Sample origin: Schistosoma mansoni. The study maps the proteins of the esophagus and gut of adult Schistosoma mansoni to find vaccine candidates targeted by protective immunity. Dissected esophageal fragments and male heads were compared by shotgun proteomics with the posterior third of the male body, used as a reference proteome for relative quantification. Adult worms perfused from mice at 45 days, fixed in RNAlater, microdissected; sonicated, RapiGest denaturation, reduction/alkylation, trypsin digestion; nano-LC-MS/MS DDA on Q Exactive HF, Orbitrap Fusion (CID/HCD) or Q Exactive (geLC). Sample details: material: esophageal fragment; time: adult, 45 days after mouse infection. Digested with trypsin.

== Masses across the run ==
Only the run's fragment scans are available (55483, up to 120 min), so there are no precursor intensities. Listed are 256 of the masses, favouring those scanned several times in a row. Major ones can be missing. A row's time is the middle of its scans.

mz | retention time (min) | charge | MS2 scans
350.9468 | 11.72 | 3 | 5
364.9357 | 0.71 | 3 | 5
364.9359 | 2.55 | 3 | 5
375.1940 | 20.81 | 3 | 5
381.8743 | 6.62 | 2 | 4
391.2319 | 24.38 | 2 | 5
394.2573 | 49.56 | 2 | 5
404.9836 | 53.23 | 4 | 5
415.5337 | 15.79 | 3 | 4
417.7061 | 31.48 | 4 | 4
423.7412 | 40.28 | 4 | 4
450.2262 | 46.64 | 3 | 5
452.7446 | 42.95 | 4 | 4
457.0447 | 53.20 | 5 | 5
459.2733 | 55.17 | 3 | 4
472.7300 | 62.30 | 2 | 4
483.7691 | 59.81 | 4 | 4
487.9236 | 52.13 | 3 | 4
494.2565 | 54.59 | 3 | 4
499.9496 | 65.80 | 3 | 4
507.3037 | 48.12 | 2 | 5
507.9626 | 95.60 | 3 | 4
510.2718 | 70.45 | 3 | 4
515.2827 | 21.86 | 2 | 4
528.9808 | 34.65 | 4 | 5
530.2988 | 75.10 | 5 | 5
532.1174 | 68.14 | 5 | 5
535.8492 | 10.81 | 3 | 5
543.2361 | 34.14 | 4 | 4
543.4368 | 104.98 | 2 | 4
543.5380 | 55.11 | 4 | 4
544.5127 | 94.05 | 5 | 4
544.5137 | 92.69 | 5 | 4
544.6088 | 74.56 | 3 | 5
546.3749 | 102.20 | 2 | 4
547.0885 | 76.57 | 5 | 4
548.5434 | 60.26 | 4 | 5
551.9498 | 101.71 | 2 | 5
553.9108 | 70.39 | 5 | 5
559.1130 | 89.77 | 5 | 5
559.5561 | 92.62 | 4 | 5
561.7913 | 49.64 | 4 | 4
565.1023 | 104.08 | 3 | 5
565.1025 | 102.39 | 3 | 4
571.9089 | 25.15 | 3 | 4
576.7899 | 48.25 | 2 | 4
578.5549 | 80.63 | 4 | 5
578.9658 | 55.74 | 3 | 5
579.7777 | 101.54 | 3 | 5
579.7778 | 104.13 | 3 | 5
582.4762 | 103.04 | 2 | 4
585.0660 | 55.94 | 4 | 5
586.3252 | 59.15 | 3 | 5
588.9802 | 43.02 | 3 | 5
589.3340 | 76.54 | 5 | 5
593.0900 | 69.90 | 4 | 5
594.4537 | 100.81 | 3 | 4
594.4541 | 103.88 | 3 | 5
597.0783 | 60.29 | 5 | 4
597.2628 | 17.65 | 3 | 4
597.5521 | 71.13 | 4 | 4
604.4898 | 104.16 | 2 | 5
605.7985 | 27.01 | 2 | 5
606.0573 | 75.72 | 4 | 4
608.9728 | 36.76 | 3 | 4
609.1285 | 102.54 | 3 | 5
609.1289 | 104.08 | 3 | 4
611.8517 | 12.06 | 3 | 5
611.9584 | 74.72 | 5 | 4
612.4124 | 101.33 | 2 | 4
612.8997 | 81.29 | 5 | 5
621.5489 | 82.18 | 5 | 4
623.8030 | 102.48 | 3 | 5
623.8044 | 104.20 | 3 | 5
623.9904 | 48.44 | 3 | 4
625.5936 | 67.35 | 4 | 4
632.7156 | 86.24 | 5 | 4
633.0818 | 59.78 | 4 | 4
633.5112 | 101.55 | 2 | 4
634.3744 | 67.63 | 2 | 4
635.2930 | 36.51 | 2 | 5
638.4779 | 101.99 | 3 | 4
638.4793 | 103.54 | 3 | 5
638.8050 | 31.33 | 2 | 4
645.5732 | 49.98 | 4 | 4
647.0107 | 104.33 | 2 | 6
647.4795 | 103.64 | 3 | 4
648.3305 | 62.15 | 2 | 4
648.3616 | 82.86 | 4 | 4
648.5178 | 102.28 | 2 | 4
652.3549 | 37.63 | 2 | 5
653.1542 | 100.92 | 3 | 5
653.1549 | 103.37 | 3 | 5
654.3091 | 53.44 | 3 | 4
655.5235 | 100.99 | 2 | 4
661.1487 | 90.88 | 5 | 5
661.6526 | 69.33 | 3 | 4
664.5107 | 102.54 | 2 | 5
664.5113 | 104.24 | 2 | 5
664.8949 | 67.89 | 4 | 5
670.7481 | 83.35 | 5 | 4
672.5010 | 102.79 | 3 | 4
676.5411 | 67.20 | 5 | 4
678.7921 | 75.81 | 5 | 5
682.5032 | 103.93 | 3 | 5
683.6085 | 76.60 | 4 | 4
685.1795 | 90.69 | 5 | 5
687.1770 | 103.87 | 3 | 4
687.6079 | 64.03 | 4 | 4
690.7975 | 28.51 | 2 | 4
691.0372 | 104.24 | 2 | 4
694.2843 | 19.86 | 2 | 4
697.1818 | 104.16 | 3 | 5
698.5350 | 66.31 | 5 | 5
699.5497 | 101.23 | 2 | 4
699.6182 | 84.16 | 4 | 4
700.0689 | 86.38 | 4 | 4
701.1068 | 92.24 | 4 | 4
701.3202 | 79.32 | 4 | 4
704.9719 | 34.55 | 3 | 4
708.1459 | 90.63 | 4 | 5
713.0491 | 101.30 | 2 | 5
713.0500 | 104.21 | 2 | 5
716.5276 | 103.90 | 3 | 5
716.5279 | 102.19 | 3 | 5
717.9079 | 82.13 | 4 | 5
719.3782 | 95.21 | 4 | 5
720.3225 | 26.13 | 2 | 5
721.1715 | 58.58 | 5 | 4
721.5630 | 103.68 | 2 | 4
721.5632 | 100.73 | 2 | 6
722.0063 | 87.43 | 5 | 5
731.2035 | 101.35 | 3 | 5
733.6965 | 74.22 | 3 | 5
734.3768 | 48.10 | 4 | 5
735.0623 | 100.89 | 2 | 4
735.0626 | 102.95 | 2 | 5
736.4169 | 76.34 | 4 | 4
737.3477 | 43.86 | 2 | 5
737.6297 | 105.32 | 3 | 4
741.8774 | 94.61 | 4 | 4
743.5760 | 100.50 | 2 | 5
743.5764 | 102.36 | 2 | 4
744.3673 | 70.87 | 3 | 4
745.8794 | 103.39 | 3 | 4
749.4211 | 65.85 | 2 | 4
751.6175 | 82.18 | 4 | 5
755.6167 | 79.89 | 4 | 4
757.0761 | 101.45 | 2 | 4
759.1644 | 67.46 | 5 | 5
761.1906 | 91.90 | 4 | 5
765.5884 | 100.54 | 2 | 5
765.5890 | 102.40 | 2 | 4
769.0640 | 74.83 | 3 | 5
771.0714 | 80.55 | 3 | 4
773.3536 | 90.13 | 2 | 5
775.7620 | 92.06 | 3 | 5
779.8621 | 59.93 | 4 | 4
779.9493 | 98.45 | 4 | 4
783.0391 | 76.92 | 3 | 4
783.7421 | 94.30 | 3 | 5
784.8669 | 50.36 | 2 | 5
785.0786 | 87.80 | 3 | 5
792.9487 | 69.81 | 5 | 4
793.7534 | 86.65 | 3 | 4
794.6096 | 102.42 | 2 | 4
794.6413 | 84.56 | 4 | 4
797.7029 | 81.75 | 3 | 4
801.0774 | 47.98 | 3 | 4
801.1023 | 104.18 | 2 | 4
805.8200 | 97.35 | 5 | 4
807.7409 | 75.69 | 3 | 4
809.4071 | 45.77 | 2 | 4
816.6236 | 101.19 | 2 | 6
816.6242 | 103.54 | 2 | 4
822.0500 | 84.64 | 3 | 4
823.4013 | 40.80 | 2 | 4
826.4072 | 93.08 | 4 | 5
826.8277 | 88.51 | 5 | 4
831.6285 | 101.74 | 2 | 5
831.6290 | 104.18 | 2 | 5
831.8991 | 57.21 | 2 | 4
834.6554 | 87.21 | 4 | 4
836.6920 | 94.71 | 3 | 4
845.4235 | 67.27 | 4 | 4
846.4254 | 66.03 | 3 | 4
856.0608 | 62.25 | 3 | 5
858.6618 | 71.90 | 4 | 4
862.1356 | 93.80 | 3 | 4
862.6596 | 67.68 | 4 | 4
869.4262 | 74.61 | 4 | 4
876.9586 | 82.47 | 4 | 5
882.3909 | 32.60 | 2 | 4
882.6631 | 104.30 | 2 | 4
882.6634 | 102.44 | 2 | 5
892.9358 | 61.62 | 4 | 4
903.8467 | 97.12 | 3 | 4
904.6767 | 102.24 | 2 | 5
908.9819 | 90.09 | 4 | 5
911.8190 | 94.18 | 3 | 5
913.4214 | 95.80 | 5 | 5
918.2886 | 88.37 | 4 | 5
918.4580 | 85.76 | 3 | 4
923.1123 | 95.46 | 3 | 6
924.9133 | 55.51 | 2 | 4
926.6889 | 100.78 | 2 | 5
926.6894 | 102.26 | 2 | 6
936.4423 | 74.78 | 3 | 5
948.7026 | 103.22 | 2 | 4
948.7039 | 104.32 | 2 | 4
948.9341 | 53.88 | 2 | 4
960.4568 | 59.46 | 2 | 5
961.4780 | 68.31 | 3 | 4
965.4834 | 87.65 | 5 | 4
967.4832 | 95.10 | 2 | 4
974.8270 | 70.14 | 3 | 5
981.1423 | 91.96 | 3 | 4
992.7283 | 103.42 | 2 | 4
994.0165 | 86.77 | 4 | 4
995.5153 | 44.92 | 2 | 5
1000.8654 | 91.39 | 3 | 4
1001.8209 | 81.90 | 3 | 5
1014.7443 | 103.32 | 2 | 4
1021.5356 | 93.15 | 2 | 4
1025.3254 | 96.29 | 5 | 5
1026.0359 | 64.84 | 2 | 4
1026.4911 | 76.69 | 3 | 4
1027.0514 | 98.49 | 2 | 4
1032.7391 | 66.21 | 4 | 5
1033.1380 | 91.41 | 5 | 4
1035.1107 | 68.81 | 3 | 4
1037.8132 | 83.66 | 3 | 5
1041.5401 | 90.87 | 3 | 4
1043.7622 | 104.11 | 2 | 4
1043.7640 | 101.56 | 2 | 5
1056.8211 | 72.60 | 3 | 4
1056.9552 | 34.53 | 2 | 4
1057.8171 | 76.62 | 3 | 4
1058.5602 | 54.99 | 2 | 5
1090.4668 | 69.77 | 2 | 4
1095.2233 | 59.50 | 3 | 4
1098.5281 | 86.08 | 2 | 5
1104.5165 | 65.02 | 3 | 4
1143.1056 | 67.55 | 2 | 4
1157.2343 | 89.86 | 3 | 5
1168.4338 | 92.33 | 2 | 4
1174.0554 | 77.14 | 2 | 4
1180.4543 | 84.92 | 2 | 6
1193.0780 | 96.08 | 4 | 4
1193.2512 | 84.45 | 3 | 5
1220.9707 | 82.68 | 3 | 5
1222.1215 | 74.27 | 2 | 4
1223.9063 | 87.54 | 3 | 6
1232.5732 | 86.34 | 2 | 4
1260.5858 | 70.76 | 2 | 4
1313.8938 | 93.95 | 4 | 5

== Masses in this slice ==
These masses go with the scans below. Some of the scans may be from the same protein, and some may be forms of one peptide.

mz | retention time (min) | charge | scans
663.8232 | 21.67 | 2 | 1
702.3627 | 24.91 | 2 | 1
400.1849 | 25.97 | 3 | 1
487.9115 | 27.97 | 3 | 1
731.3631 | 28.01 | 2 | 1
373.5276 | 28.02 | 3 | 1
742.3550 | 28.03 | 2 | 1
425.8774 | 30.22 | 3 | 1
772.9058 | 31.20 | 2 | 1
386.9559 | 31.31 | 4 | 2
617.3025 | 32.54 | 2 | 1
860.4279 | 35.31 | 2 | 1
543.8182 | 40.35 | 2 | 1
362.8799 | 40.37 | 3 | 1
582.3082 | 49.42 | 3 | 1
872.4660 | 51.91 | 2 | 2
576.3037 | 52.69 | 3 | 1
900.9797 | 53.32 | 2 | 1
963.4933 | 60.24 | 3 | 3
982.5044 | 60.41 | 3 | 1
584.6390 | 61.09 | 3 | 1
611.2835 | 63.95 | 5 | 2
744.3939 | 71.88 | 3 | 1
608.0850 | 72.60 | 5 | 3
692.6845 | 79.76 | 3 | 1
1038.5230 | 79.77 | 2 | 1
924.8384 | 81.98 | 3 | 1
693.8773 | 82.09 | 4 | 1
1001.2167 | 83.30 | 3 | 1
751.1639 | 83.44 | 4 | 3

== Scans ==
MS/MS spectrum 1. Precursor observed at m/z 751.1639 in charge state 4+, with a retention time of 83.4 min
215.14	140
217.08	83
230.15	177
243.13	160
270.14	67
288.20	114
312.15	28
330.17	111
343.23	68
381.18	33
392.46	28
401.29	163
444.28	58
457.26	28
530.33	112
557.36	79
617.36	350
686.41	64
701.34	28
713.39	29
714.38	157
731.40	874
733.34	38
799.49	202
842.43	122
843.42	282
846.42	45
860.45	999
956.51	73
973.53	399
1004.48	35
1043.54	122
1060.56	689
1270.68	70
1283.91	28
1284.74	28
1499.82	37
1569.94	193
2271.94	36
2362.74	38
Top candidate: TKLTLEIKDLQSEIESLSLENSELIR
Probability: 99%
Could also be: none close
Source protein: Paramyosin (P06198)
Peak annotations: 288.20 = y2; 401.29 = y3; 530.33 = y4; 617.36 = y5; 731.40 = y6; 860.45 = y7; 973.53 = y8; 1060.56 = y9; 230.15 = b2; 343.23 = b3; 444.28 = b4; 557.36 = b5; 686.41 = b6; 799.49 = b7; 1499.82 = b13; 713.39 = y6-H2O; 714.38 = y6-NH3; 842.43 = y7-H2O; 843.42 = y7-NH3; 956.51 = y8-NH3; 1043.54 = y9-NH3; 1270.68 = y22-H2O++; 215.14 = LT internal; 217.08 = SE internal; 243.13 = LE internal; 312.15 = SEI-H2O internal; 330.17 = SEI internal; 457.26 = LTLE internal

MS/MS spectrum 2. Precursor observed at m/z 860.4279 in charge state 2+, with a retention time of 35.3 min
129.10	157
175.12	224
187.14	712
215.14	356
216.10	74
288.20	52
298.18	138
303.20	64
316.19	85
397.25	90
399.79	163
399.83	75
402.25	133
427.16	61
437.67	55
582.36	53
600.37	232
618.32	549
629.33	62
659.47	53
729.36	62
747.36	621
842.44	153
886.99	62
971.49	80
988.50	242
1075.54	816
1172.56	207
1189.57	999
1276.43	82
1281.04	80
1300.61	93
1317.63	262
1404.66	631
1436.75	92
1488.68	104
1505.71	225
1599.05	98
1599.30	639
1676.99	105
Top candidate: TLTSQNSQLESENLR
Probability: 99%
Could also be: none close
Source protein: Paramyosin (P06198)
Peak annotations: 175.12 = y1; 288.20 = y2; 402.25 = y3; 618.32 = y5; 747.36 = y6; 988.50 = y8; 1075.54 = y9; 1317.63 = y11; 1404.66 = y12; 1505.71 = y13; 215.14 = b2; 316.19 = b3; 1189.57 = b11; 729.36 = y6-H2O; 842.44 = y7-H2O; 971.49 = y8-NH3; 1488.68 = y13-NH3; 298.18 = b3-H2O; 1172.56 = b11-NH3; 1300.61 = b12-H2O; 187.14 = a2; 216.10 = SQ internal

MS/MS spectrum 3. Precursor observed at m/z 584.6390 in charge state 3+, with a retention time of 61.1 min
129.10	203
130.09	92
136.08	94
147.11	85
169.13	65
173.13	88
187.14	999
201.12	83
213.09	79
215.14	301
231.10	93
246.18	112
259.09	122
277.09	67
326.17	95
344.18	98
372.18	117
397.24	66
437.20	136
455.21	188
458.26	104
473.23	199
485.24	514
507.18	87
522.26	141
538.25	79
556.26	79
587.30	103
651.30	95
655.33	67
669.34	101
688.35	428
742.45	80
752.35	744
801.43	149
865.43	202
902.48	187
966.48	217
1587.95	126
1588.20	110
Top candidate: TIEELTVTITEM(ox)EVK
Probability: 99%
Could also be: none close
Source protein: Paramyosin (P06198)
Peak annotations: 147.11 = y1; 246.18 = y2; 522.26 = y4; 651.30 = y5; 752.35 = y6; 865.43 = y7; 966.48 = y8; 215.14 = b2; 344.18 = b3; 473.23 = b4; 129.10 = y1-H2O; 130.09 = y1-NH3; 458.26 = y4-CH4SO; 587.30 = y5-CH4SO; 688.35 = y6-CH4SO; 801.43 = y7-CH4SO; 902.48 = y8-CH4SO; 326.17 = b3-H2O; 455.21 = b4-H2O; 669.34 = b6-H2O; 187.14 = a2; 173.13 = TV-CO internal; 201.12 = TV internal; 213.09 = TE-H2O internal; 231.10 = TE internal; 259.09 = EE internal; 277.09 = EM(ox) internal; 372.18 = IEE internal; 507.18 = TEM(ox)E internal

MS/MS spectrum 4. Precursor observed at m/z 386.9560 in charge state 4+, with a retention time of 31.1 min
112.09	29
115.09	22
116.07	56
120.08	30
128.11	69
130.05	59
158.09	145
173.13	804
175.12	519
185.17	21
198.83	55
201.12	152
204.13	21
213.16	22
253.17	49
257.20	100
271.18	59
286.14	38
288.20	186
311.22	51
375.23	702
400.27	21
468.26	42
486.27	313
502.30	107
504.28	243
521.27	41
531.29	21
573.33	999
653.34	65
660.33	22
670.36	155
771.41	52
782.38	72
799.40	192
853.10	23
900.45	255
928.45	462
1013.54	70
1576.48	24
Top candidate: LRERDEELESLR
Probability: 99%
Could also be: none close
Source protein: Paramyosin (P06198)
Peak annotations: 175.12 = y1; 288.20 = y2; 375.23 = y3; 504.28 = y4; 670.36 = b5; 799.40 = b6; 928.45 = b7; 521.27 = b8++; 158.09 = y1-NH3; 271.18 = y2-NH3; 486.27 = y4-H2O; 253.17 = b2-NH3; 653.34 = b5-NH3; 782.38 = b6-NH3; 771.41 = a6; 900.45 = a7; 173.13 = SL-CO internal; 201.12 = SL internal; 112.09 = Imm-R-NH3

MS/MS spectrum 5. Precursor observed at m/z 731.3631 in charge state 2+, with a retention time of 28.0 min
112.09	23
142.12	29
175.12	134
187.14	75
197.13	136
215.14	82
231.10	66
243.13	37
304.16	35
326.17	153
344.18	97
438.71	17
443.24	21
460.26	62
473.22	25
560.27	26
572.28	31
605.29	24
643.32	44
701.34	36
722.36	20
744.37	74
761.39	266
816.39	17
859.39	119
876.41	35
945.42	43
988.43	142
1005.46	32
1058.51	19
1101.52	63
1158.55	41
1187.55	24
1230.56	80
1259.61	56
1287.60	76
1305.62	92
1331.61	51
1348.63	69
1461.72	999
Top candidate: ITELEDTAERER
Probability: 99%
Could also be: none close
Source protein: Paramyosin (P06198)
Peak annotations: 175.12 = y1; 304.16 = y2; 460.26 = y3; 761.39 = y6; 876.41 = y7; 438.71 = y7++; 1005.46 = y8; 1348.63 = y11; 215.14 = b2; 344.18 = b3; 701.34 = b6; 1158.55 = b10; 1287.60 = b11; 443.24 = y3-NH3; 572.28 = y4-NH3; 643.32 = y5-NH3; 744.37 = y6-NH3; 859.39 = y7-NH3; 988.43 = y8-NH3; 1101.52 = y9-NH3; 1230.56 = y10-NH3; 1331.61 = y11-NH3; 197.13 = b2-H2O; 326.17 = b3-H2O; 187.14 = a2; 1259.61 = a11; 722.36 = precursor-H2O++; 1461.72 = precursor; 231.10 = TE internal; 243.13 = EL internal; 473.22 = TELE internal; 112.09 = Imm-R-NH3

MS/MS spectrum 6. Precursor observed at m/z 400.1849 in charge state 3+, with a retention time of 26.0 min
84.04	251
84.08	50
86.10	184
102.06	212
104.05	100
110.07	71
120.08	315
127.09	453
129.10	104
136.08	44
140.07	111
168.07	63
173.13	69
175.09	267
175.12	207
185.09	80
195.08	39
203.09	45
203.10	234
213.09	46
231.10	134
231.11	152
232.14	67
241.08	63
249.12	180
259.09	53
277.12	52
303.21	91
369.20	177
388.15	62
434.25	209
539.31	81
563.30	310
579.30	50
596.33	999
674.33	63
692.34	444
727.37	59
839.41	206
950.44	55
Top candidate: TEEFEEMKR
Probability: 99%
Could also be: none close
Source protein: Paramyosin (P06198)
Peak annotations: 175.12 = y1; 303.21 = y2; 434.25 = y3; 563.30 = y4; 692.34 = y5; 839.41 = y6; 231.10 = b2; 674.33 = y5-H2O; 950.44 = y7-H2O; 213.09 = b2-H2O; 203.10 = a2; 84.04 = Imm-E-H2O; 84.08 = Imm-K-NH3; 102.06 = Imm-E; 104.05 = Imm-M; 120.08 = Imm-F

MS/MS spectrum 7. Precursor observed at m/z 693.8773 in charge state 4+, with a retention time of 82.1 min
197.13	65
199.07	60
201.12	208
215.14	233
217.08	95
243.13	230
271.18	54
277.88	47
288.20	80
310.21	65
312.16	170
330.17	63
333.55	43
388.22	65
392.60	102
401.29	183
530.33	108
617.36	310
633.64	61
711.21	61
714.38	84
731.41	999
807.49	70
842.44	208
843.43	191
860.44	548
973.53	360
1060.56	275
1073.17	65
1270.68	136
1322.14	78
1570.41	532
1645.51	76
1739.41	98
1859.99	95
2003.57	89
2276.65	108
Relative to scan 1, this peptide measures about 229.15 Da lighter. Recurring here: that scan's y2, y3, y4, y5, y6, y7, y8 and y9. Shifted by that mass: that scan's b4 to 215.14 (b2 here), b13 to 1270.68 (b11 here).
Top candidate: LTLEIKDLQSEIESLSLENSELIR
Probability: 90%
Could also be: none close
Source protein: Paramyosin (P06198)
Peak annotations: 288.20 = y2; 401.29 = y3; 530.33 = y4; 617.36 = y5; 731.41 = y6; 860.44 = y7; 973.53 = y8; 1060.56 = y9; 215.14 = b2; 1270.68 = b11; 271.18 = y2-NH3; 714.38 = y6-NH3; 842.44 = y7-H2O; 843.43 = y7-NH3; 197.13 = b2-H2O; 310.21 = b3-H2O; 199.07 = SE-H2O internal; 201.12 = SL internal; 217.08 = SE internal; 243.13 = LE internal; 312.16 = SEI-H2O internal; 330.17 = SEI internal

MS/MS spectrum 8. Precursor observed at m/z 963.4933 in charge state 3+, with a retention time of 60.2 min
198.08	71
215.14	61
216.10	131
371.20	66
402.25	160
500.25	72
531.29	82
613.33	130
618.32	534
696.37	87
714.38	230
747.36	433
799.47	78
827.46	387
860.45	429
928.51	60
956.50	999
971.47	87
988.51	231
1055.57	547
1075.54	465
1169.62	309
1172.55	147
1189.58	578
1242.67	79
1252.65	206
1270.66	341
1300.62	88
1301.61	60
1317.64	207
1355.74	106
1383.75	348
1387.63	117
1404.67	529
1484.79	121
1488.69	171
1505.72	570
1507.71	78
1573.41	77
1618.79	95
Relative to scan 2, the neutral mass is about 1168.62 Da heavier. Recurring here: scan 2's y3, y5, y6, y8, y9, y11, y12 and y13. Shifted by that mass: that scan's b2 to 1383.75 (b12 here), b3 to 1484.79 (b13 here).
Top candidate: RVDELTIEVNTLTSQNSQLESENLR
Probability: 99%
Could also be: none close
Source protein: Paramyosin (P06198)
Peak annotations: 402.25 = y3; 531.29 = y4; 618.32 = y5; 747.36 = y6; 860.45 = y7; 988.51 = y8; 1075.54 = y9; 1189.58 = y10; 1317.64 = y11; 1404.67 = y12; 1505.72 = y13; 371.20 = b3; 500.25 = b4; 613.33 = b5; 714.38 = b6; 827.46 = b7; 956.50 = b8; 1055.57 = b9; 1169.62 = b10; 1270.66 = b11; 1383.75 = b12; 1484.79 = b13; 971.47 = y8-NH3; 1172.55 = y10-NH3; 1300.62 = y11-NH3; 1387.63 = y12-NH3; 1488.69 = y13-NH3; 696.37 = b6-H2O; 1252.65 = b11-H2O; 799.47 = a7; 928.51 = a8; 1242.67 = a11; 1355.74 = a12; 215.14 = LT internal; 216.10 = NT internal

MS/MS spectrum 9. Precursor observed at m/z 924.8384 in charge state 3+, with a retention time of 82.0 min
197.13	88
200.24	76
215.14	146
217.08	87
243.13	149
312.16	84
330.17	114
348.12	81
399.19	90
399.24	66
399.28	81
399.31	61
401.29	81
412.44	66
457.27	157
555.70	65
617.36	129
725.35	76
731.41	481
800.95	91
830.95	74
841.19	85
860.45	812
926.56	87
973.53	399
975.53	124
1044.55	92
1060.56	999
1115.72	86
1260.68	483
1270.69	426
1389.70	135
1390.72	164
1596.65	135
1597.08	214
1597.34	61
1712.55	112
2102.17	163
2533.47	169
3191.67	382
Same neutral mass as scan 7, at another charge and at about the same time. Shared peaks include that scan's b2, b11, y3, y5, y6, y7, y8 and y9.
Top candidate: LTLEIKDLQSEIESLSLENSELIR
Probability: 99%
Could also be: none close
Source protein: Paramyosin (P06198)
Peak annotations: 401.29 = y3; 617.36 = y5; 731.41 = y6; 860.45 = y7; 973.53 = y8; 1060.56 = y9; 1260.68 = y11; 1389.70 = y12; 215.14 = b2; 457.27 = b4; 926.56 = b8; 1270.69 = b11; 197.13 = b2-H2O; 217.08 = SE internal; 243.13 = LE internal; 312.16 = SEI-H2O internal; 330.17 = SEI internal

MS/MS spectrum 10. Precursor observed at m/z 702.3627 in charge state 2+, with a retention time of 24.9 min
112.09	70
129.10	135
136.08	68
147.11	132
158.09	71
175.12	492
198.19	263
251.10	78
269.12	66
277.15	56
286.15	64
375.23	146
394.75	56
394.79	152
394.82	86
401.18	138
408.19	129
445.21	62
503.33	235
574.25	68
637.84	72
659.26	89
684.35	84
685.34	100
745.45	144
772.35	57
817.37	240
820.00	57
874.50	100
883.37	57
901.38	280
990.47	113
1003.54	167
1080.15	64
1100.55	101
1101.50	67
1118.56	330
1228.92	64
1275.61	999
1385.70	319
Top candidate: ERDEELESLRK
Probability: 99%
Could also be: none close
Source protein: Paramyosin (P06198)
Peak annotations: 147.11 = y1; 503.33 = y4; 745.45 = y6; 874.50 = y7; 1003.54 = y8; 1118.56 = y9; 637.84 = y10++; 286.15 = b2; 401.18 = b3; 659.26 = b5; 772.35 = b6; 901.38 = b7; 1101.50 = b9; 129.10 = y1-H2O; 1100.55 = y9-H2O; 269.12 = b2-NH3; 883.37 = b7-H2O; 112.09 = Imm-R-NH3

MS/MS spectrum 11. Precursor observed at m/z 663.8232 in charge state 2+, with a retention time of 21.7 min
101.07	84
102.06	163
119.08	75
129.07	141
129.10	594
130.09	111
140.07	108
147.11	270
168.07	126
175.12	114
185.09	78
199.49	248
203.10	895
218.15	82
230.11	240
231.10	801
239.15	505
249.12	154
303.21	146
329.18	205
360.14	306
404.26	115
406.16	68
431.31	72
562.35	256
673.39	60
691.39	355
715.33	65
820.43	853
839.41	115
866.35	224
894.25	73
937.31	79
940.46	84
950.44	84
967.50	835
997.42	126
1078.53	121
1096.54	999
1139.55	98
Relative to scan 6, the neutral mass is about 128.10 Da heavier. The peaks in common include that scan's b2. Shifted by that mass: scan 6's y1 to 303.21 (y2 here), y2 to 431.31 (y3 here), y3 to 562.35 (y4 here), y4 to 691.39 (y5 here), y5 to 820.43 (y6 here).
Top candidate: TEEFEEMKRK
Probability: 99%
Could also be: none close
Source protein: Paramyosin (P06198)
Peak annotations: 147.11 = y1; 303.21 = y2; 431.31 = y3; 562.35 = y4; 691.39 = y5; 820.43 = y6; 967.50 = y7; 1096.54 = y8; 231.10 = b2; 360.14 = b3; 129.10 = y1-H2O; 130.09 = y1-NH3; 673.39 = y5-H2O; 1078.53 = y8-H2O; 203.10 = a2; 406.16 = EEF internal; 102.06 = Imm-E

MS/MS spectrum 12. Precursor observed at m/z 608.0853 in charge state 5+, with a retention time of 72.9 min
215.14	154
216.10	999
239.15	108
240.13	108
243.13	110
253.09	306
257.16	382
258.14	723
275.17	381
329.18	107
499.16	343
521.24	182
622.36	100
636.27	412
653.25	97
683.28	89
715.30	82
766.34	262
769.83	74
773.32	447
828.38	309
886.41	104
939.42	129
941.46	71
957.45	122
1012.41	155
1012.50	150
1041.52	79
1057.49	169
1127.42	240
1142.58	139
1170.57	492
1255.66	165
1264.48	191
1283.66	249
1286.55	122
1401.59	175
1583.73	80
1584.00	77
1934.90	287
Top candidate: SQLEAERDNLASALHDAEEALHDMDQK
Probability: 90%
Could also be: none close
Source protein: Paramyosin (P06198)
Peak annotations: 275.17 = y2; 521.24 = y4; 636.27 = y5; 773.32 = y6; 886.41 = y7; 957.45 = y8; 1401.59 = y12; 769.83 = y13++; 216.10 = b2; 329.18 = b3; 257.16 = y2-H2O; 258.14 = y2-NH3; 215.14 = LE-CO internal; 243.13 = LE internal; 253.09 = HD internal; 499.16 = HDMD internal

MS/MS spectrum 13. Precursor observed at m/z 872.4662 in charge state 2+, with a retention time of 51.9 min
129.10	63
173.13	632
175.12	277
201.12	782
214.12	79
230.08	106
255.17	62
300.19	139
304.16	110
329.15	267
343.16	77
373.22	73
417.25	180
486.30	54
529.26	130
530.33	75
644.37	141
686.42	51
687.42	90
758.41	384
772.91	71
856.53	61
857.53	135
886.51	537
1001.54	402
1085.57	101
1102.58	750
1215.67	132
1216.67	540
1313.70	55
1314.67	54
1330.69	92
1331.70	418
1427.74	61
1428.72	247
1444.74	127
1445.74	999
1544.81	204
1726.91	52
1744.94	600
Top candidate: SLVNDLTDKNNLLER
Probability: 99%
Could also be: none close
Source protein: Paramyosin (P06198)
Peak annotations: 175.12 = y1; 304.16 = y2; 417.25 = y3; 530.33 = y4; 644.37 = y5; 758.41 = y6; 886.51 = y7; 1001.54 = y8; 1102.58 = y9; 1215.67 = y10; 1330.69 = y11; 1444.74 = y12; 201.12 = b2; 300.19 = b3; 529.26 = b5; 1085.57 = y9-NH3; 173.13 = a2; 214.12 = VN internal; 230.08 = ND internal; 329.15 = VND internal; 343.16 = NDL internal
Likely co-fragmented peptide: ADC(cam)LDKSDEGSSFC(cam)NAGLTVIPTR/3 at m/z 871.74, with 373.22 = y3; 486.30 = y4; 686.42 = y6; 856.53 = y8

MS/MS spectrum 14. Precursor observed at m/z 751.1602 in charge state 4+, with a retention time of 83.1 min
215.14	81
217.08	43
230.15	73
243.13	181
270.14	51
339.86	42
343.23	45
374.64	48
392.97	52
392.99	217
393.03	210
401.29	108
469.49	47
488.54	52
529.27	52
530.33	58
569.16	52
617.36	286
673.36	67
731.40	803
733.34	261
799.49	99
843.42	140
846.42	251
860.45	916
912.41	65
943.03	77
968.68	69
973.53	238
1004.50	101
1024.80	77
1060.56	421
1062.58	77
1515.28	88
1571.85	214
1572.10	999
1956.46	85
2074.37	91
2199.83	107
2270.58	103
The same precursor as scan 1 and at about the same time. Shared peaks include scan 1's b7, y3, y4, y5, y6, y7, y8 and y9.
Top candidate: TKLTLEIKDLQSEIESLSLENSELIR
Probability: 90%
Could also be: none close
Source protein: Paramyosin (P06198)
Peak annotations: 401.29 = y3; 530.33 = y4; 617.36 = y5; 731.40 = y6; 860.45 = y7; 973.53 = y8; 1060.56 = y9; 230.15 = b2; 343.23 = b3; 799.49 = b7; 843.42 = y7-NH3; 215.14 = LT internal; 217.08 = SE internal; 243.13 = LE internal

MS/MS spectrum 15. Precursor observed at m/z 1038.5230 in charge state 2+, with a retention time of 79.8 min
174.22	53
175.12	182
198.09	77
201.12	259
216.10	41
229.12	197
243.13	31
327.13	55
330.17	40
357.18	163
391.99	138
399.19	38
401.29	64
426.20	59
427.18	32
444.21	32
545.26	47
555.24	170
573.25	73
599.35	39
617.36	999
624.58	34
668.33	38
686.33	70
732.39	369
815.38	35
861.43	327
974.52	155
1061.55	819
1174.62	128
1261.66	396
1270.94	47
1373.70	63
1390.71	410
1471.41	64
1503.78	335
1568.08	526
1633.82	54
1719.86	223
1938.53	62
Top candidate: DLQSEIESLSLEN(deam)SELIR
Probability: 99%
Could also be: none close
Source protein: Paramyosin (P06198)
Peak annotations: 175.12 = y1; 401.29 = y3; 617.36 = y5; 732.39 = y6; 861.43 = y7; 974.52 = y8; 1061.55 = y9; 1174.62 = y10; 1261.66 = y11; 1390.71 = y12; 1503.78 = y13; 1719.86 = y15; 229.12 = b2; 357.18 = b3; 444.21 = b4; 573.25 = b5; 686.33 = b6; 815.38 = b7; 599.35 = y5-H2O; 426.20 = b4-H2O; 427.18 = b4-NH3; 555.24 = b5-H2O; 668.33 = b6-H2O; 201.12 = a2; 545.26 = a5; 198.09 = QS-H2O internal; 216.10 = QS internal; 243.13 = EI internal; 330.17 = SEI internal

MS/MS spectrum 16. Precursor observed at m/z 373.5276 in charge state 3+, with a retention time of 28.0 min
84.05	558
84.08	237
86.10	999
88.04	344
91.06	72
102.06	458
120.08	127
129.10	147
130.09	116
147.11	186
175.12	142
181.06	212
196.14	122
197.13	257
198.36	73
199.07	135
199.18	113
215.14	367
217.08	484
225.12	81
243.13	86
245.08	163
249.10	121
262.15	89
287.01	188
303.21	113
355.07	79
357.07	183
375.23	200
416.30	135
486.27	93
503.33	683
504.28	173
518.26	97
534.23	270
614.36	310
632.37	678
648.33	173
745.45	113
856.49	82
Relative to scan 10, the neutral mass is about 285.15 Da lighter. Shared peaks include that scan's y1, y4 and y6.
Top candidate: DEELESLRK
Probability: 99%
Could also be: none close
Source protein: Paramyosin (P06198)
Peak annotations: 147.11 = y1; 303.21 = y2; 416.30 = y3; 503.33 = y4; 632.37 = y5; 745.45 = y6; 245.08 = b2; 129.10 = y1-H2O; 130.09 = y1-NH3; 614.36 = y5-H2O; 856.49 = y7-H2O; 88.04 = a1; 217.08 = a2; 215.14 = EL-CO internal; 225.12 = EL-H2O internal; 243.13 = EL internal; 486.27 = ESLR internal; 84.05 = Imm-E-H2O; 84.08 = Imm-K-NH3; 86.10 = Imm-L/I; 102.06 = Imm-E

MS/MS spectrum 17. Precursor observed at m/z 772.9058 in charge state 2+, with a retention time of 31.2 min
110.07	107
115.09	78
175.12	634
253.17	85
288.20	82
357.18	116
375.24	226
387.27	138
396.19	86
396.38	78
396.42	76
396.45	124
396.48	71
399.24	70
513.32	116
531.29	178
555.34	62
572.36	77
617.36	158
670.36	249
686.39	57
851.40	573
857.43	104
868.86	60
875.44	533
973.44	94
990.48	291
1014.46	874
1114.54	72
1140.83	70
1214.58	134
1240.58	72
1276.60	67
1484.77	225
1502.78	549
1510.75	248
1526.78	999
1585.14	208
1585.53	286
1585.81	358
The same neutral mass as scan 4, at another charge and at about the same time. Shared peaks include scan 4's b5, y1, y2 and y3.
Top candidate: LRERDEELESLR
Probability: 99%
Could also be: none close
Source protein: Paramyosin (P06198)
Peak annotations: 175.12 = y1; 288.20 = y2; 375.24 = y3; 617.36 = y5; 875.44 = y7; 990.48 = y8; 399.24 = b3; 555.34 = b4; 670.36 = b5; 857.43 = y7-H2O; 973.44 = y8-NH3; 253.17 = b2-NH3; 1240.58 = b10-NH3

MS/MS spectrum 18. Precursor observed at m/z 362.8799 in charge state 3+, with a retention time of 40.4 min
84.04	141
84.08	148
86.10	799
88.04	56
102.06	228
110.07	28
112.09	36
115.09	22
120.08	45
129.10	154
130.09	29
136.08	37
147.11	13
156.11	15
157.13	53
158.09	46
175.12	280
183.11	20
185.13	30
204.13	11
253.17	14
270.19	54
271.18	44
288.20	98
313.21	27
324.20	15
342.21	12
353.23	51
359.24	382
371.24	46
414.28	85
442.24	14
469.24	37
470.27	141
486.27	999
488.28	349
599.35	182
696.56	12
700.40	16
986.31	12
Top candidate: RLTDLEALR
Probability: 99%
Could also be: none close
Source protein: Paramyosin (P06198)
Peak annotations: 175.12 = y1; 288.20 = y2; 359.24 = y3; 488.28 = y4; 270.19 = b2; 371.24 = b3; 486.27 = b4; 599.35 = b5; 158.09 = y1-NH3; 271.18 = y2-NH3; 342.21 = y3-NH3; 470.27 = y4-H2O; 253.17 = b2-NH3; 353.23 = b3-H2O; 469.24 = b4-NH3; 157.13 = AL-CO internal; 185.13 = AL internal; 84.04 = Imm-E-H2O; 86.10 = Imm-L/I; 88.04 = Imm-D; 102.06 = Imm-E; 112.09 = Imm-R-NH3

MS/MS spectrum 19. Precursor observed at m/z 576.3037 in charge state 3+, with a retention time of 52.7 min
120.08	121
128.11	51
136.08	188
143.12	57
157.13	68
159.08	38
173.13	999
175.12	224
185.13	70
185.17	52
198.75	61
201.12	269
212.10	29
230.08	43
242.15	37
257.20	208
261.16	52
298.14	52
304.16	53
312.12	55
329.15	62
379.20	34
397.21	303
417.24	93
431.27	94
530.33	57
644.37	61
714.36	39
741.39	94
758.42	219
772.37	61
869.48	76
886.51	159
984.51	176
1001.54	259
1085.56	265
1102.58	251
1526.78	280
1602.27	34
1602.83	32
Top candidate: unassigned

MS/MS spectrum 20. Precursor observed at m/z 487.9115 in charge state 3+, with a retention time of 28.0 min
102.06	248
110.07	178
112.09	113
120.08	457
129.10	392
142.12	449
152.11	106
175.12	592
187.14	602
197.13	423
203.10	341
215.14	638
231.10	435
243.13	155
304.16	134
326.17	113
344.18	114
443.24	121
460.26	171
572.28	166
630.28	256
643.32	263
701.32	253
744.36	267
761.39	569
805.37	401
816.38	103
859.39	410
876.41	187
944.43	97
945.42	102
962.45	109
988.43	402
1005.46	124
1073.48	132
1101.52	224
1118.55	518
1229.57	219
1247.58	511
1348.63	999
Same neutral mass as scan 5, in a different charge state and at about the same time. The peaks in common include scan 5's b3, y1, y2, y3, y6, y7, y8 and y11.
Top candidate: ITELEDTAERER
Probability: 99%
Could also be: none close
Source protein: Paramyosin (P06198)
Peak annotations: 175.12 = y1; 304.16 = y2; 460.26 = y3; 761.39 = y6; 876.41 = y7; 1005.46 = y8; 1118.55 = y9; 1247.58 = y10; 1348.63 = y11; 215.14 = b2; 344.18 = b3; 443.24 = y3-NH3; 572.28 = y4-NH3; 643.32 = y5-NH3; 744.36 = y6-NH3; 859.39 = y7-NH3; 988.43 = y8-NH3; 1101.52 = y9-NH3; 1229.57 = y10-H2O; 197.13 = b2-H2O; 326.17 = b3-H2O; 187.14 = a2; 203.10 = TE-CO internal; 231.10 = TE internal; 243.13 = EL internal; 102.06 = Imm-E; 112.09 = Imm-R-NH3

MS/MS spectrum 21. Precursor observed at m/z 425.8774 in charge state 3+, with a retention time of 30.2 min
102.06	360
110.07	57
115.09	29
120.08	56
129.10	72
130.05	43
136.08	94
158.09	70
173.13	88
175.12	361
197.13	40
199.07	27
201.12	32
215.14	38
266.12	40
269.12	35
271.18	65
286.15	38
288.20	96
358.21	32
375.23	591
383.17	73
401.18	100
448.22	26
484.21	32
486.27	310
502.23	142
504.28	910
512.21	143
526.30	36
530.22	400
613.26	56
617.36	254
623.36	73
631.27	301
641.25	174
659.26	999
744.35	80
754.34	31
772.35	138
Relative to scan 10, this peptide measures about 128.10 Da lighter. Shared peaks include that scan's b2, b3, b5 and b6. Shifted by that mass: scan 10's y4 to 375.23 (y3 here), y6 to 617.36 (y5 here).
Top candidate: ERDEELESLR
Probability: 99%
Could also be: none close
Source protein: Paramyosin (P06198)
Peak annotations: 175.12 = y1; 288.20 = y2; 375.23 = y3; 504.28 = y4; 617.36 = y5; 286.15 = b2; 401.18 = b3; 530.22 = b4; 659.26 = b5; 772.35 = b6; 158.09 = y1-NH3; 271.18 = y2-NH3; 358.21 = y3-NH3; 486.27 = y4-H2O; 269.12 = b2-NH3; 383.17 = b3-H2O; 512.21 = b4-H2O; 641.25 = b5-H2O; 754.34 = b6-H2O; 102.06 = a1; 502.23 = a4; 631.27 = a5; 744.35 = a6; 173.13 = SL-CO internal; 201.12 = SL internal

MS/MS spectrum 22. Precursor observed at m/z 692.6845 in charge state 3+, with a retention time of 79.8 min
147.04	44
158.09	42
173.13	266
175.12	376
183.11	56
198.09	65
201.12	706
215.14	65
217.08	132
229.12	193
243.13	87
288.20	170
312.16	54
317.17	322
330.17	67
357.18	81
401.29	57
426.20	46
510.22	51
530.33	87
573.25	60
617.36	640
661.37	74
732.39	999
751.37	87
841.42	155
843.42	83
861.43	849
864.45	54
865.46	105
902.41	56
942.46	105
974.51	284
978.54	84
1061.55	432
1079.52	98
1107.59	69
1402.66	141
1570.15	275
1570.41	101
Same neutral mass as scan 15, in a different charge state and at about the same time. Shared peaks include scan 15's b5, y1, y3, y5, y6, y7, y8 and y9.
Top candidate: DLQSEIESLSLEN(deam)SELIR
Probability: 99%
Could also be: none close
Source protein: Paramyosin (P06198)
Peak annotations: 175.12 = y1; 288.20 = y2; 401.29 = y3; 530.33 = y4; 617.36 = y5; 732.39 = y6; 861.43 = y7; 974.51 = y8; 1061.55 = y9; 229.12 = b2; 357.18 = b3; 573.25 = b5; 902.41 = b8; 158.09 = y1-NH3; 843.42 = y7-H2O; 426.20 = b4-H2O; 201.12 = a2; 215.14 = EI-CO internal; 217.08 = SE internal; 243.13 = EI internal; 312.16 = SEI-H2O internal; 330.17 = SEI internal

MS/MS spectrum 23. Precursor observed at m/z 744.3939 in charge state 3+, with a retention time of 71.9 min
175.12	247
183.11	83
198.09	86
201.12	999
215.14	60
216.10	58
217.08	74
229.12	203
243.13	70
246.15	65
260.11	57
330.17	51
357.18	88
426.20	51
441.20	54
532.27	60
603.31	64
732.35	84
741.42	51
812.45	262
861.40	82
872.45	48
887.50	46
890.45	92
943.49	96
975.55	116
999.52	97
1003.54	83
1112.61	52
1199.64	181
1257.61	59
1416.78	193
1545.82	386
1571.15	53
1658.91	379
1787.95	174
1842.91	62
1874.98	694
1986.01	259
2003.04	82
Against scan 22, the neutral mass is about 155.13 Da heavier. Recurring here: scan 22's b2, b3 and y1. Shifted by that mass: scan 22's y6 to 887.50 (y7 here).
Top candidate: DLQSEIESLSLENSELIRR
Probability: 90%
Could also be: none close
Source protein: Paramyosin (P06198)
Peak annotations: 175.12 = y1; 887.50 = y7; 1416.78 = y12; 1545.82 = y13; 1658.91 = y14; 1787.95 = y15; 1874.98 = y16; 2003.04 = y17; 229.12 = b2; 357.18 = b3; 999.52 = y8-NH3; 1112.61 = y9-NH3; 1199.64 = y10-NH3; 1986.01 = y17-NH3; 426.20 = b4-H2O; 201.12 = a2; 198.09 = QS-H2O internal; 215.14 = EI-CO internal; 216.10 = QS internal; 217.08 = SE internal; 243.13 = EI internal; 330.17 = SEI internal
Likely co-fragmented peptide: KLEADLAAMQADLEEAANEAK/3 at m/z 744.37, with 532.27 = y5; 603.31 = y6; 732.35 = y7; 741.42 = b7; 812.45 = b8; 861.40 = y8; 943.49 = b9; 1257.61 = b12

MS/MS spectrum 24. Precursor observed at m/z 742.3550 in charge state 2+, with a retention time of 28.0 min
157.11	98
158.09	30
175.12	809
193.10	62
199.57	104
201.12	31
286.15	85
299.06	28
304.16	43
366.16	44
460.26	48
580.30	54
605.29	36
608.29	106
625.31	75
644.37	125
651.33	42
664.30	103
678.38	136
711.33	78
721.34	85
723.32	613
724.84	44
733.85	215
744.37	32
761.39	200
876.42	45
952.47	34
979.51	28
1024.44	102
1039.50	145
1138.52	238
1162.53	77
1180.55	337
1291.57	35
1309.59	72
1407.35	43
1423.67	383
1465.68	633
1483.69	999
Relative to scan 20, the neutral mass is about 21.98 Da heavier. Recurring here: that scan's y1, y2, y3, y6 and y7. Moved by the same mass: scan 20's b3 to 366.16.
Top candidate: ITELEDTAERER and a sodium ion in place of a proton (+21.982 Da), position not fixed by the fragments
Probability: 90%
Could also be: none close
Source protein: Paramyosin (P06198)
Peak annotations: 175.12 = y1; 304.16 = y2; 460.26 = y3; 761.39 = y6; 876.42 = y7; 366.16 = b3; 608.29 = b5; 723.32 = b6; 1024.44 = b9; 1180.55 = b10; 1309.59 = b11; 157.11 = y1-H2O; 158.09 = y1-NH3; 286.15 = y2-H2O; 744.37 = y6-NH3; 1162.53 = b10-H2O; 1291.57 = b11-H2O; 580.30 = a5; 733.85 = precursor-NH3++; 1483.69 = precursor

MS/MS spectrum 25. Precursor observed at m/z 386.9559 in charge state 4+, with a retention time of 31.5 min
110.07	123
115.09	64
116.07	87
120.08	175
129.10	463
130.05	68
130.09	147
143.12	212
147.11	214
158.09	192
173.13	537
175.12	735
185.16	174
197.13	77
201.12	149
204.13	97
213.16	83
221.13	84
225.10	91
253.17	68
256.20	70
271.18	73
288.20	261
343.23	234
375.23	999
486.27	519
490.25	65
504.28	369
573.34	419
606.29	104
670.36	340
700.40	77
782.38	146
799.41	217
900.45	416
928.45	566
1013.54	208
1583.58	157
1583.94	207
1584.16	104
The same precursor as scan 4 and at about the same time. The peaks in common include that scan's b5, b6, b7, y1, y2, y3 and y4.
Top candidate: LRERDEELESLR
Probability: 99%
Could also be: none close
Source protein: Paramyosin (P06198)
Peak annotations: 175.12 = y1; 288.20 = y2; 375.23 = y3; 504.28 = y4; 670.36 = b5; 799.41 = b6; 928.45 = b7; 158.09 = y1-NH3; 271.18 = y2-NH3; 486.27 = y4-H2O; 253.17 = b2-NH3; 782.38 = b6-NH3; 900.45 = a7; 173.13 = SL-CO internal; 201.12 = SL internal

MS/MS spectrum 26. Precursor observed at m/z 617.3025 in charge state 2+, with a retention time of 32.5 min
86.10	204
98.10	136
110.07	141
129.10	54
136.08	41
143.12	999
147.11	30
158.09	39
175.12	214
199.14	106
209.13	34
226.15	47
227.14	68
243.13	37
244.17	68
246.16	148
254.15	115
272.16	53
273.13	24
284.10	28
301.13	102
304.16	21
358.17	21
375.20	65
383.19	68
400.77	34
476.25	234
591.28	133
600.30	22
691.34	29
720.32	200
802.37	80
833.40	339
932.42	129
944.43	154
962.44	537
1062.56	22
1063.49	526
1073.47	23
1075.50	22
Top candidate: (cam)-ITELEDTAER
Probability: 85%
Could also be: none close
Source protein: Paramyosin (P06198)
Peak annotations: 175.12 = y1; 304.16 = y2; 375.20 = y3; 476.25 = y4; 591.28 = y5; 720.32 = y6; 833.40 = y7; 962.44 = y8; 1063.49 = y9; 272.16 = b2; 158.09 = y1-NH3; 358.17 = y3-NH3; 944.43 = y8-H2O; 254.15 = b2-H2O; 383.19 = b3-H2O; 143.12 = a1; 244.17 = a2; 243.13 = EL internal; 86.10 = Imm-L/I

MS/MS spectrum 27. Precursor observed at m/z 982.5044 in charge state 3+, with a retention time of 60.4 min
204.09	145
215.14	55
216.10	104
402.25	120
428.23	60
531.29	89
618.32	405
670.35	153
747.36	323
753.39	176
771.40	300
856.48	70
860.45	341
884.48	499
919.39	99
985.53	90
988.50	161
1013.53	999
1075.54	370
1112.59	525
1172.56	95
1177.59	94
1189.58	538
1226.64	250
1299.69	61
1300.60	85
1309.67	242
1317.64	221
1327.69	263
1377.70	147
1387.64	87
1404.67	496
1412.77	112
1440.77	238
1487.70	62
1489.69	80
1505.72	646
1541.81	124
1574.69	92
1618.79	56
Top candidate: (cam)-RVDELTIEVNTLTSQNSQLESENLR
Probability: 35%
Could also be: none close
Source protein: Paramyosin (P06198), if the peptide is right
Peak annotations: 402.25 = y3; 531.29 = y4; 618.32 = y5; 747.36 = y6; 860.45 = y7; 988.50 = y8; 1075.54 = y9; 1189.58 = y10; 1317.64 = y11; 1404.67 = y12; 1505.72 = y13; 1618.79 = y14; 428.23 = b3; 670.35 = b5; 771.40 = b6; 884.48 = b7; 1013.53 = b8; 1112.59 = b9; 1226.64 = b10; 1327.69 = b11; 1440.77 = b12; 1541.81 = b13; 1172.56 = y10-NH3; 1300.60 = y11-NH3; 1387.64 = y12-NH3; 1487.70 = y13-H2O; 753.39 = b6-H2O; 1309.67 = b11-H2O; 856.48 = a7; 985.53 = a8; 1299.69 = a11; 1412.77 = a12; 215.14 = LT internal; 216.10 = NT internal

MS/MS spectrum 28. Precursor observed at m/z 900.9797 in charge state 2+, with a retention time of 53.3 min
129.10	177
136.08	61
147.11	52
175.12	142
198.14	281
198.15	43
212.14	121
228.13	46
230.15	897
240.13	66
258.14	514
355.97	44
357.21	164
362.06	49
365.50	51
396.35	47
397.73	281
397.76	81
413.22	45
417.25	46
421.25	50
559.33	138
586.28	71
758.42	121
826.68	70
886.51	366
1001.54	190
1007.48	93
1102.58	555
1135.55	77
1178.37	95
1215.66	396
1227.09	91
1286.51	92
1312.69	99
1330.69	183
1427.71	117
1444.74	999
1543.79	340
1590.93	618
Against scan 13, the neutral mass is about 57.03 Da heavier. Recurring here: that scan's y3, y6, y7, y8, y9, y10, y11 and y12. Moved by the same mass: that scan's b2 to 258.14, b3 to 357.21, b5 to 586.28.
Top candidate: (cam)-SLVNDLTDKNNLLER
Probability: 70%
Could also be: none close
Source protein: Paramyosin (P06198), if the peptide is right
Peak annotations: 175.12 = y1; 417.25 = y3; 758.42 = y6; 886.51 = y7; 1001.54 = y8; 1102.58 = y9; 1215.66 = y10; 1330.69 = y11; 1444.74 = y12; 1543.79 = y13; 258.14 = b2; 357.21 = b3; 586.28 = b5; 1312.69 = y11-H2O; 1427.71 = y12-NH3; 240.13 = b2-H2O; 230.15 = a2; 228.13 = NL internal

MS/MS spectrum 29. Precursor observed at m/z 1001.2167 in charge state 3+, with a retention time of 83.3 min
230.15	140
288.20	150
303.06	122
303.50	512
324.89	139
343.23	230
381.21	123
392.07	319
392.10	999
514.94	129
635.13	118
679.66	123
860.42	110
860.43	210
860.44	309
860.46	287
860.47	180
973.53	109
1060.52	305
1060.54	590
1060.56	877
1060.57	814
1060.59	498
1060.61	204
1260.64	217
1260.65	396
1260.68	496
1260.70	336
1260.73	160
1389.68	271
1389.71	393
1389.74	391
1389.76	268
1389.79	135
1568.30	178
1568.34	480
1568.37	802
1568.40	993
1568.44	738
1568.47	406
The same neutral mass as scan 1, at another charge and at about the same time. The peaks in common include scan 1's b2, b3, y2, y7, y8 and y9.
Top candidate: TKLTLEIKDLQSEIESLSLENSELIR
Probability: 90%
Could also be: none close
Source protein: Paramyosin (P06198)
Peak annotations: 288.20 = y2; 860.44 = y7; 973.53 = y8; 1060.56 = y9; 1260.68 = y11; 1389.74 = y12; 230.15 = b2; 343.23 = b3

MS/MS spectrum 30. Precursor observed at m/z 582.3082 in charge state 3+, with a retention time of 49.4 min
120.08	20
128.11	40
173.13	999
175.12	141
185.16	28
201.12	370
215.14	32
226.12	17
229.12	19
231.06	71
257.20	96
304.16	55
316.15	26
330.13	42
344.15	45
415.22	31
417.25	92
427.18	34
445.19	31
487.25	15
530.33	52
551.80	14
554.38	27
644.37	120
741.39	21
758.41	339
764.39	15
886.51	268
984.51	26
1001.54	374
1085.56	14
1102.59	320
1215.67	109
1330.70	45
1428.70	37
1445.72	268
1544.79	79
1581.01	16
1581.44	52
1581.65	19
Relative to scan 13, this peptide measures about 0.98 Da heavier. Shared peaks include that scan's y4, y5, y6, y7, y8, y9, y10 and y11. Shifted by that mass: that scan's y12 to 1445.72.
Top candidate: SLVN(deam)DLTDKNNLLER
Probability: 99%
Could also be: none close
Source protein: Paramyosin (P06198)
Peak annotations: 175.12 = y1; 304.16 = y2; 417.25 = y3; 530.33 = y4; 644.37 = y5; 758.41 = y6; 886.51 = y7; 1001.54 = y8; 1102.59 = y9; 551.80 = y9++; 1215.67 = y10; 1330.70 = y11; 1445.72 = y12; 1544.79 = y13; 201.12 = b2; 415.22 = b4; 741.39 = y6-NH3; 984.51 = y8-NH3; 1085.56 = y9-NH3; 1428.70 = y12-NH3; 764.39 = y13-NH3++; 173.13 = a2; 215.14 = LT internal; 229.12 = DL internal; 231.06 = N(deam)D internal; 330.13 = VN(deam)D internal; 344.15 = N(deam)DL internal; 445.19 = N(deam)DLT internal

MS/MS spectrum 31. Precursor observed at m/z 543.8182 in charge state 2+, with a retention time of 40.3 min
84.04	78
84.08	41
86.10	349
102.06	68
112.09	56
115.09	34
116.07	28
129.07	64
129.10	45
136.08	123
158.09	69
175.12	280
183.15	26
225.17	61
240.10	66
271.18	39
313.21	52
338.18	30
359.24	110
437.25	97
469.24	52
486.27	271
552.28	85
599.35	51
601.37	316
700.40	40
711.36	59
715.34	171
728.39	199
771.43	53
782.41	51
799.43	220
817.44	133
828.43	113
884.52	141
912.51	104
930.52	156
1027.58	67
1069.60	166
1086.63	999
Same neutral mass as scan 18, in a different charge state and at about the same time. Shared peaks include scan 18's b4, b5, y1 and y3.
Top candidate: RLTDLEALR
Probability: 99%
Could also be: none close
Source protein: Paramyosin (P06198)
Peak annotations: 175.12 = y1; 359.24 = y3; 601.37 = y5; 817.44 = y7; 930.52 = y8; 486.27 = b4; 599.35 = b5; 728.39 = b6; 799.43 = b7; 912.51 = b8; 158.09 = y1-NH3; 271.18 = y2-NH3; 469.24 = b4-NH3; 711.36 = b6-NH3; 782.41 = b7-NH3; 700.40 = a6; 771.43 = a7; 884.52 = a8; 1086.63 = precursor; 84.04 = Imm-E-H2O; 86.10 = Imm-L/I; 102.06 = Imm-E; 112.09 = Imm-R-NH3
Likely co-fragmented peptide: EQIYDVYR/2 at m/z 543.27, with 338.18 = y2; 437.25 = y3; 552.28 = y4; 715.34 = y5; 828.43 = y6

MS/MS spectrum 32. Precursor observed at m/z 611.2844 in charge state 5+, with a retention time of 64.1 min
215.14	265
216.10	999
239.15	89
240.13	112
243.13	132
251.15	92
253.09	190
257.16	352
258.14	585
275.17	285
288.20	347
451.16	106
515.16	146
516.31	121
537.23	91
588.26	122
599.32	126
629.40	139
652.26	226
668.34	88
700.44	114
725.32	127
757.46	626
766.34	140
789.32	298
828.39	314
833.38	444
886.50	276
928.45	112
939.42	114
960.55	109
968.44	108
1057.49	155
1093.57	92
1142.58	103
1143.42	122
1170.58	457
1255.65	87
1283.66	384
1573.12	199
Compared with scan 12, this peptide measures about 16.00 Da heavier. Recurring here: scan 12's b2 and y2. Shifted by that mass: scan 12's y4 to 537.23, y5 to 652.26, y6 to 789.32.
Top candidate: SQLEAERDNLASALHDAEEALHDM(ox)DQK
Probability: 60%
Could also be: none close
Source protein: Paramyosin (P06198), if the peptide is right
Peak annotations: 275.17 = y2; 537.23 = y4; 652.26 = y5; 789.32 = y6; 216.10 = b2; 257.16 = y2-H2O; 258.14 = y2-NH3; 588.26 = y5-CH4SO; 725.32 = y6-CH4SO; 515.16 = HDM(ox)D internal

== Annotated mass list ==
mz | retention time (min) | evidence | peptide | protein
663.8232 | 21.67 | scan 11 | TEEFEEMKRK | Paramyosin (P06198)
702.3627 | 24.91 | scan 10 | ERDEELESLRK | Paramyosin (P06198)
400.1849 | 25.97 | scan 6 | TEEFEEMKR | Paramyosin (P06198)
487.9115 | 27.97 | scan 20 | ITELEDTAERER | Paramyosin (P06198)
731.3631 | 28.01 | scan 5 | ITELEDTAERER | Paramyosin (P06198)
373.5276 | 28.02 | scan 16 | DEELESLRK | Paramyosin (P06198)
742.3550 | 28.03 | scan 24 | ITELEDTAERER, carrying a sodium ion in place of a proton (+21.982 Da) at an undetermined site | Paramyosin (P06198)
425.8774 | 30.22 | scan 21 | ERDEELESLR | Paramyosin (P06198)
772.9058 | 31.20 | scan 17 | LRERDEELESLR | Paramyosin (P06198)
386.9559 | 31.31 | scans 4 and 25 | LRERDEELESLR | Paramyosin (P06198)
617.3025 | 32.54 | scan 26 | (cam)-ITELEDTAER | Paramyosin (P06198)
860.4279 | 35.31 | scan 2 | TLTSQNSQLESENLR | Paramyosin (P06198)
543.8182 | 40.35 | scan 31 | RLTDLEALR | Paramyosin (P06198)
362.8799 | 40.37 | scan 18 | RLTDLEALR | Paramyosin (P06198)
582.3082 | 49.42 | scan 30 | SLVN(deam)DLTDKNNLLER | Paramyosin (P06198)
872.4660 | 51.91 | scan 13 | SLVNDLTDKNNLLER | Paramyosin (P06198)
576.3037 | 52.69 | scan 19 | unknown | -
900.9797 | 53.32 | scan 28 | (cam)-SLVNDLTDKNNLLER (uncertain) | Paramyosin (P06198), if the peptide is right
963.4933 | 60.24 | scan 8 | RVDELTIEVNTLTSQNSQLESENLR | Paramyosin (P06198)
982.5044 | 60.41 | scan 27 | (cam)-RVDELTIEVNTLTSQNSQLESENLR (only a guess) | Paramyosin (P06198), if the peptide is right
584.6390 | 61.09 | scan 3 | TIEELTVTITEM(ox)EVK | Paramyosin (P06198)
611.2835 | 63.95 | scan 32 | SQLEAERDNLASALHDAEEALHDM(ox)DQK (uncertain) | Paramyosin (P06198), if the peptide is right
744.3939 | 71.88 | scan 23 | DLQSEIESLSLENSELIRR | Paramyosin (P06198)
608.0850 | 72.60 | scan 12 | SQLEAERDNLASALHDAEEALHDMDQK | Paramyosin (P06198)
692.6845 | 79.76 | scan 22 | DLQSEIESLSLEN(deam)SELIR | Paramyosin (P06198)
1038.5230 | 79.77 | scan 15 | DLQSEIESLSLEN(deam)SELIR | Paramyosin (P06198)
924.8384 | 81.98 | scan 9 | LTLEIKDLQSEIESLSLENSELIR | Paramyosin (P06198)
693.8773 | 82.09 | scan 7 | LTLEIKDLQSEIESLSLENSELIR | Paramyosin (P06198)
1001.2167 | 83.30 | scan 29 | TKLTLEIKDLQSEIESLSLENSELIR | Paramyosin (P06198)
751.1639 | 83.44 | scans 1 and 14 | TKLTLEIKDLQSEIESLSLENSELIR | Paramyosin (P06198)

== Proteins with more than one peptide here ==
- Scans 1, 2, 3, 4, 5, 6, 7, 8, 9, 10, 11, 12, 13, 14, 15, 16, 17, 18, 20, 21, 22, 23, 24, 25, 26, 29, 30 and 31: 18 peptides of Paramyosin (P06198). These scans cover residues 299-308, 313-324, 335-361, 375-399, 402-416, 438-473, 492-504 and 509-523 of its 866 residues. Scans 27, 28 and 32 may belong here too.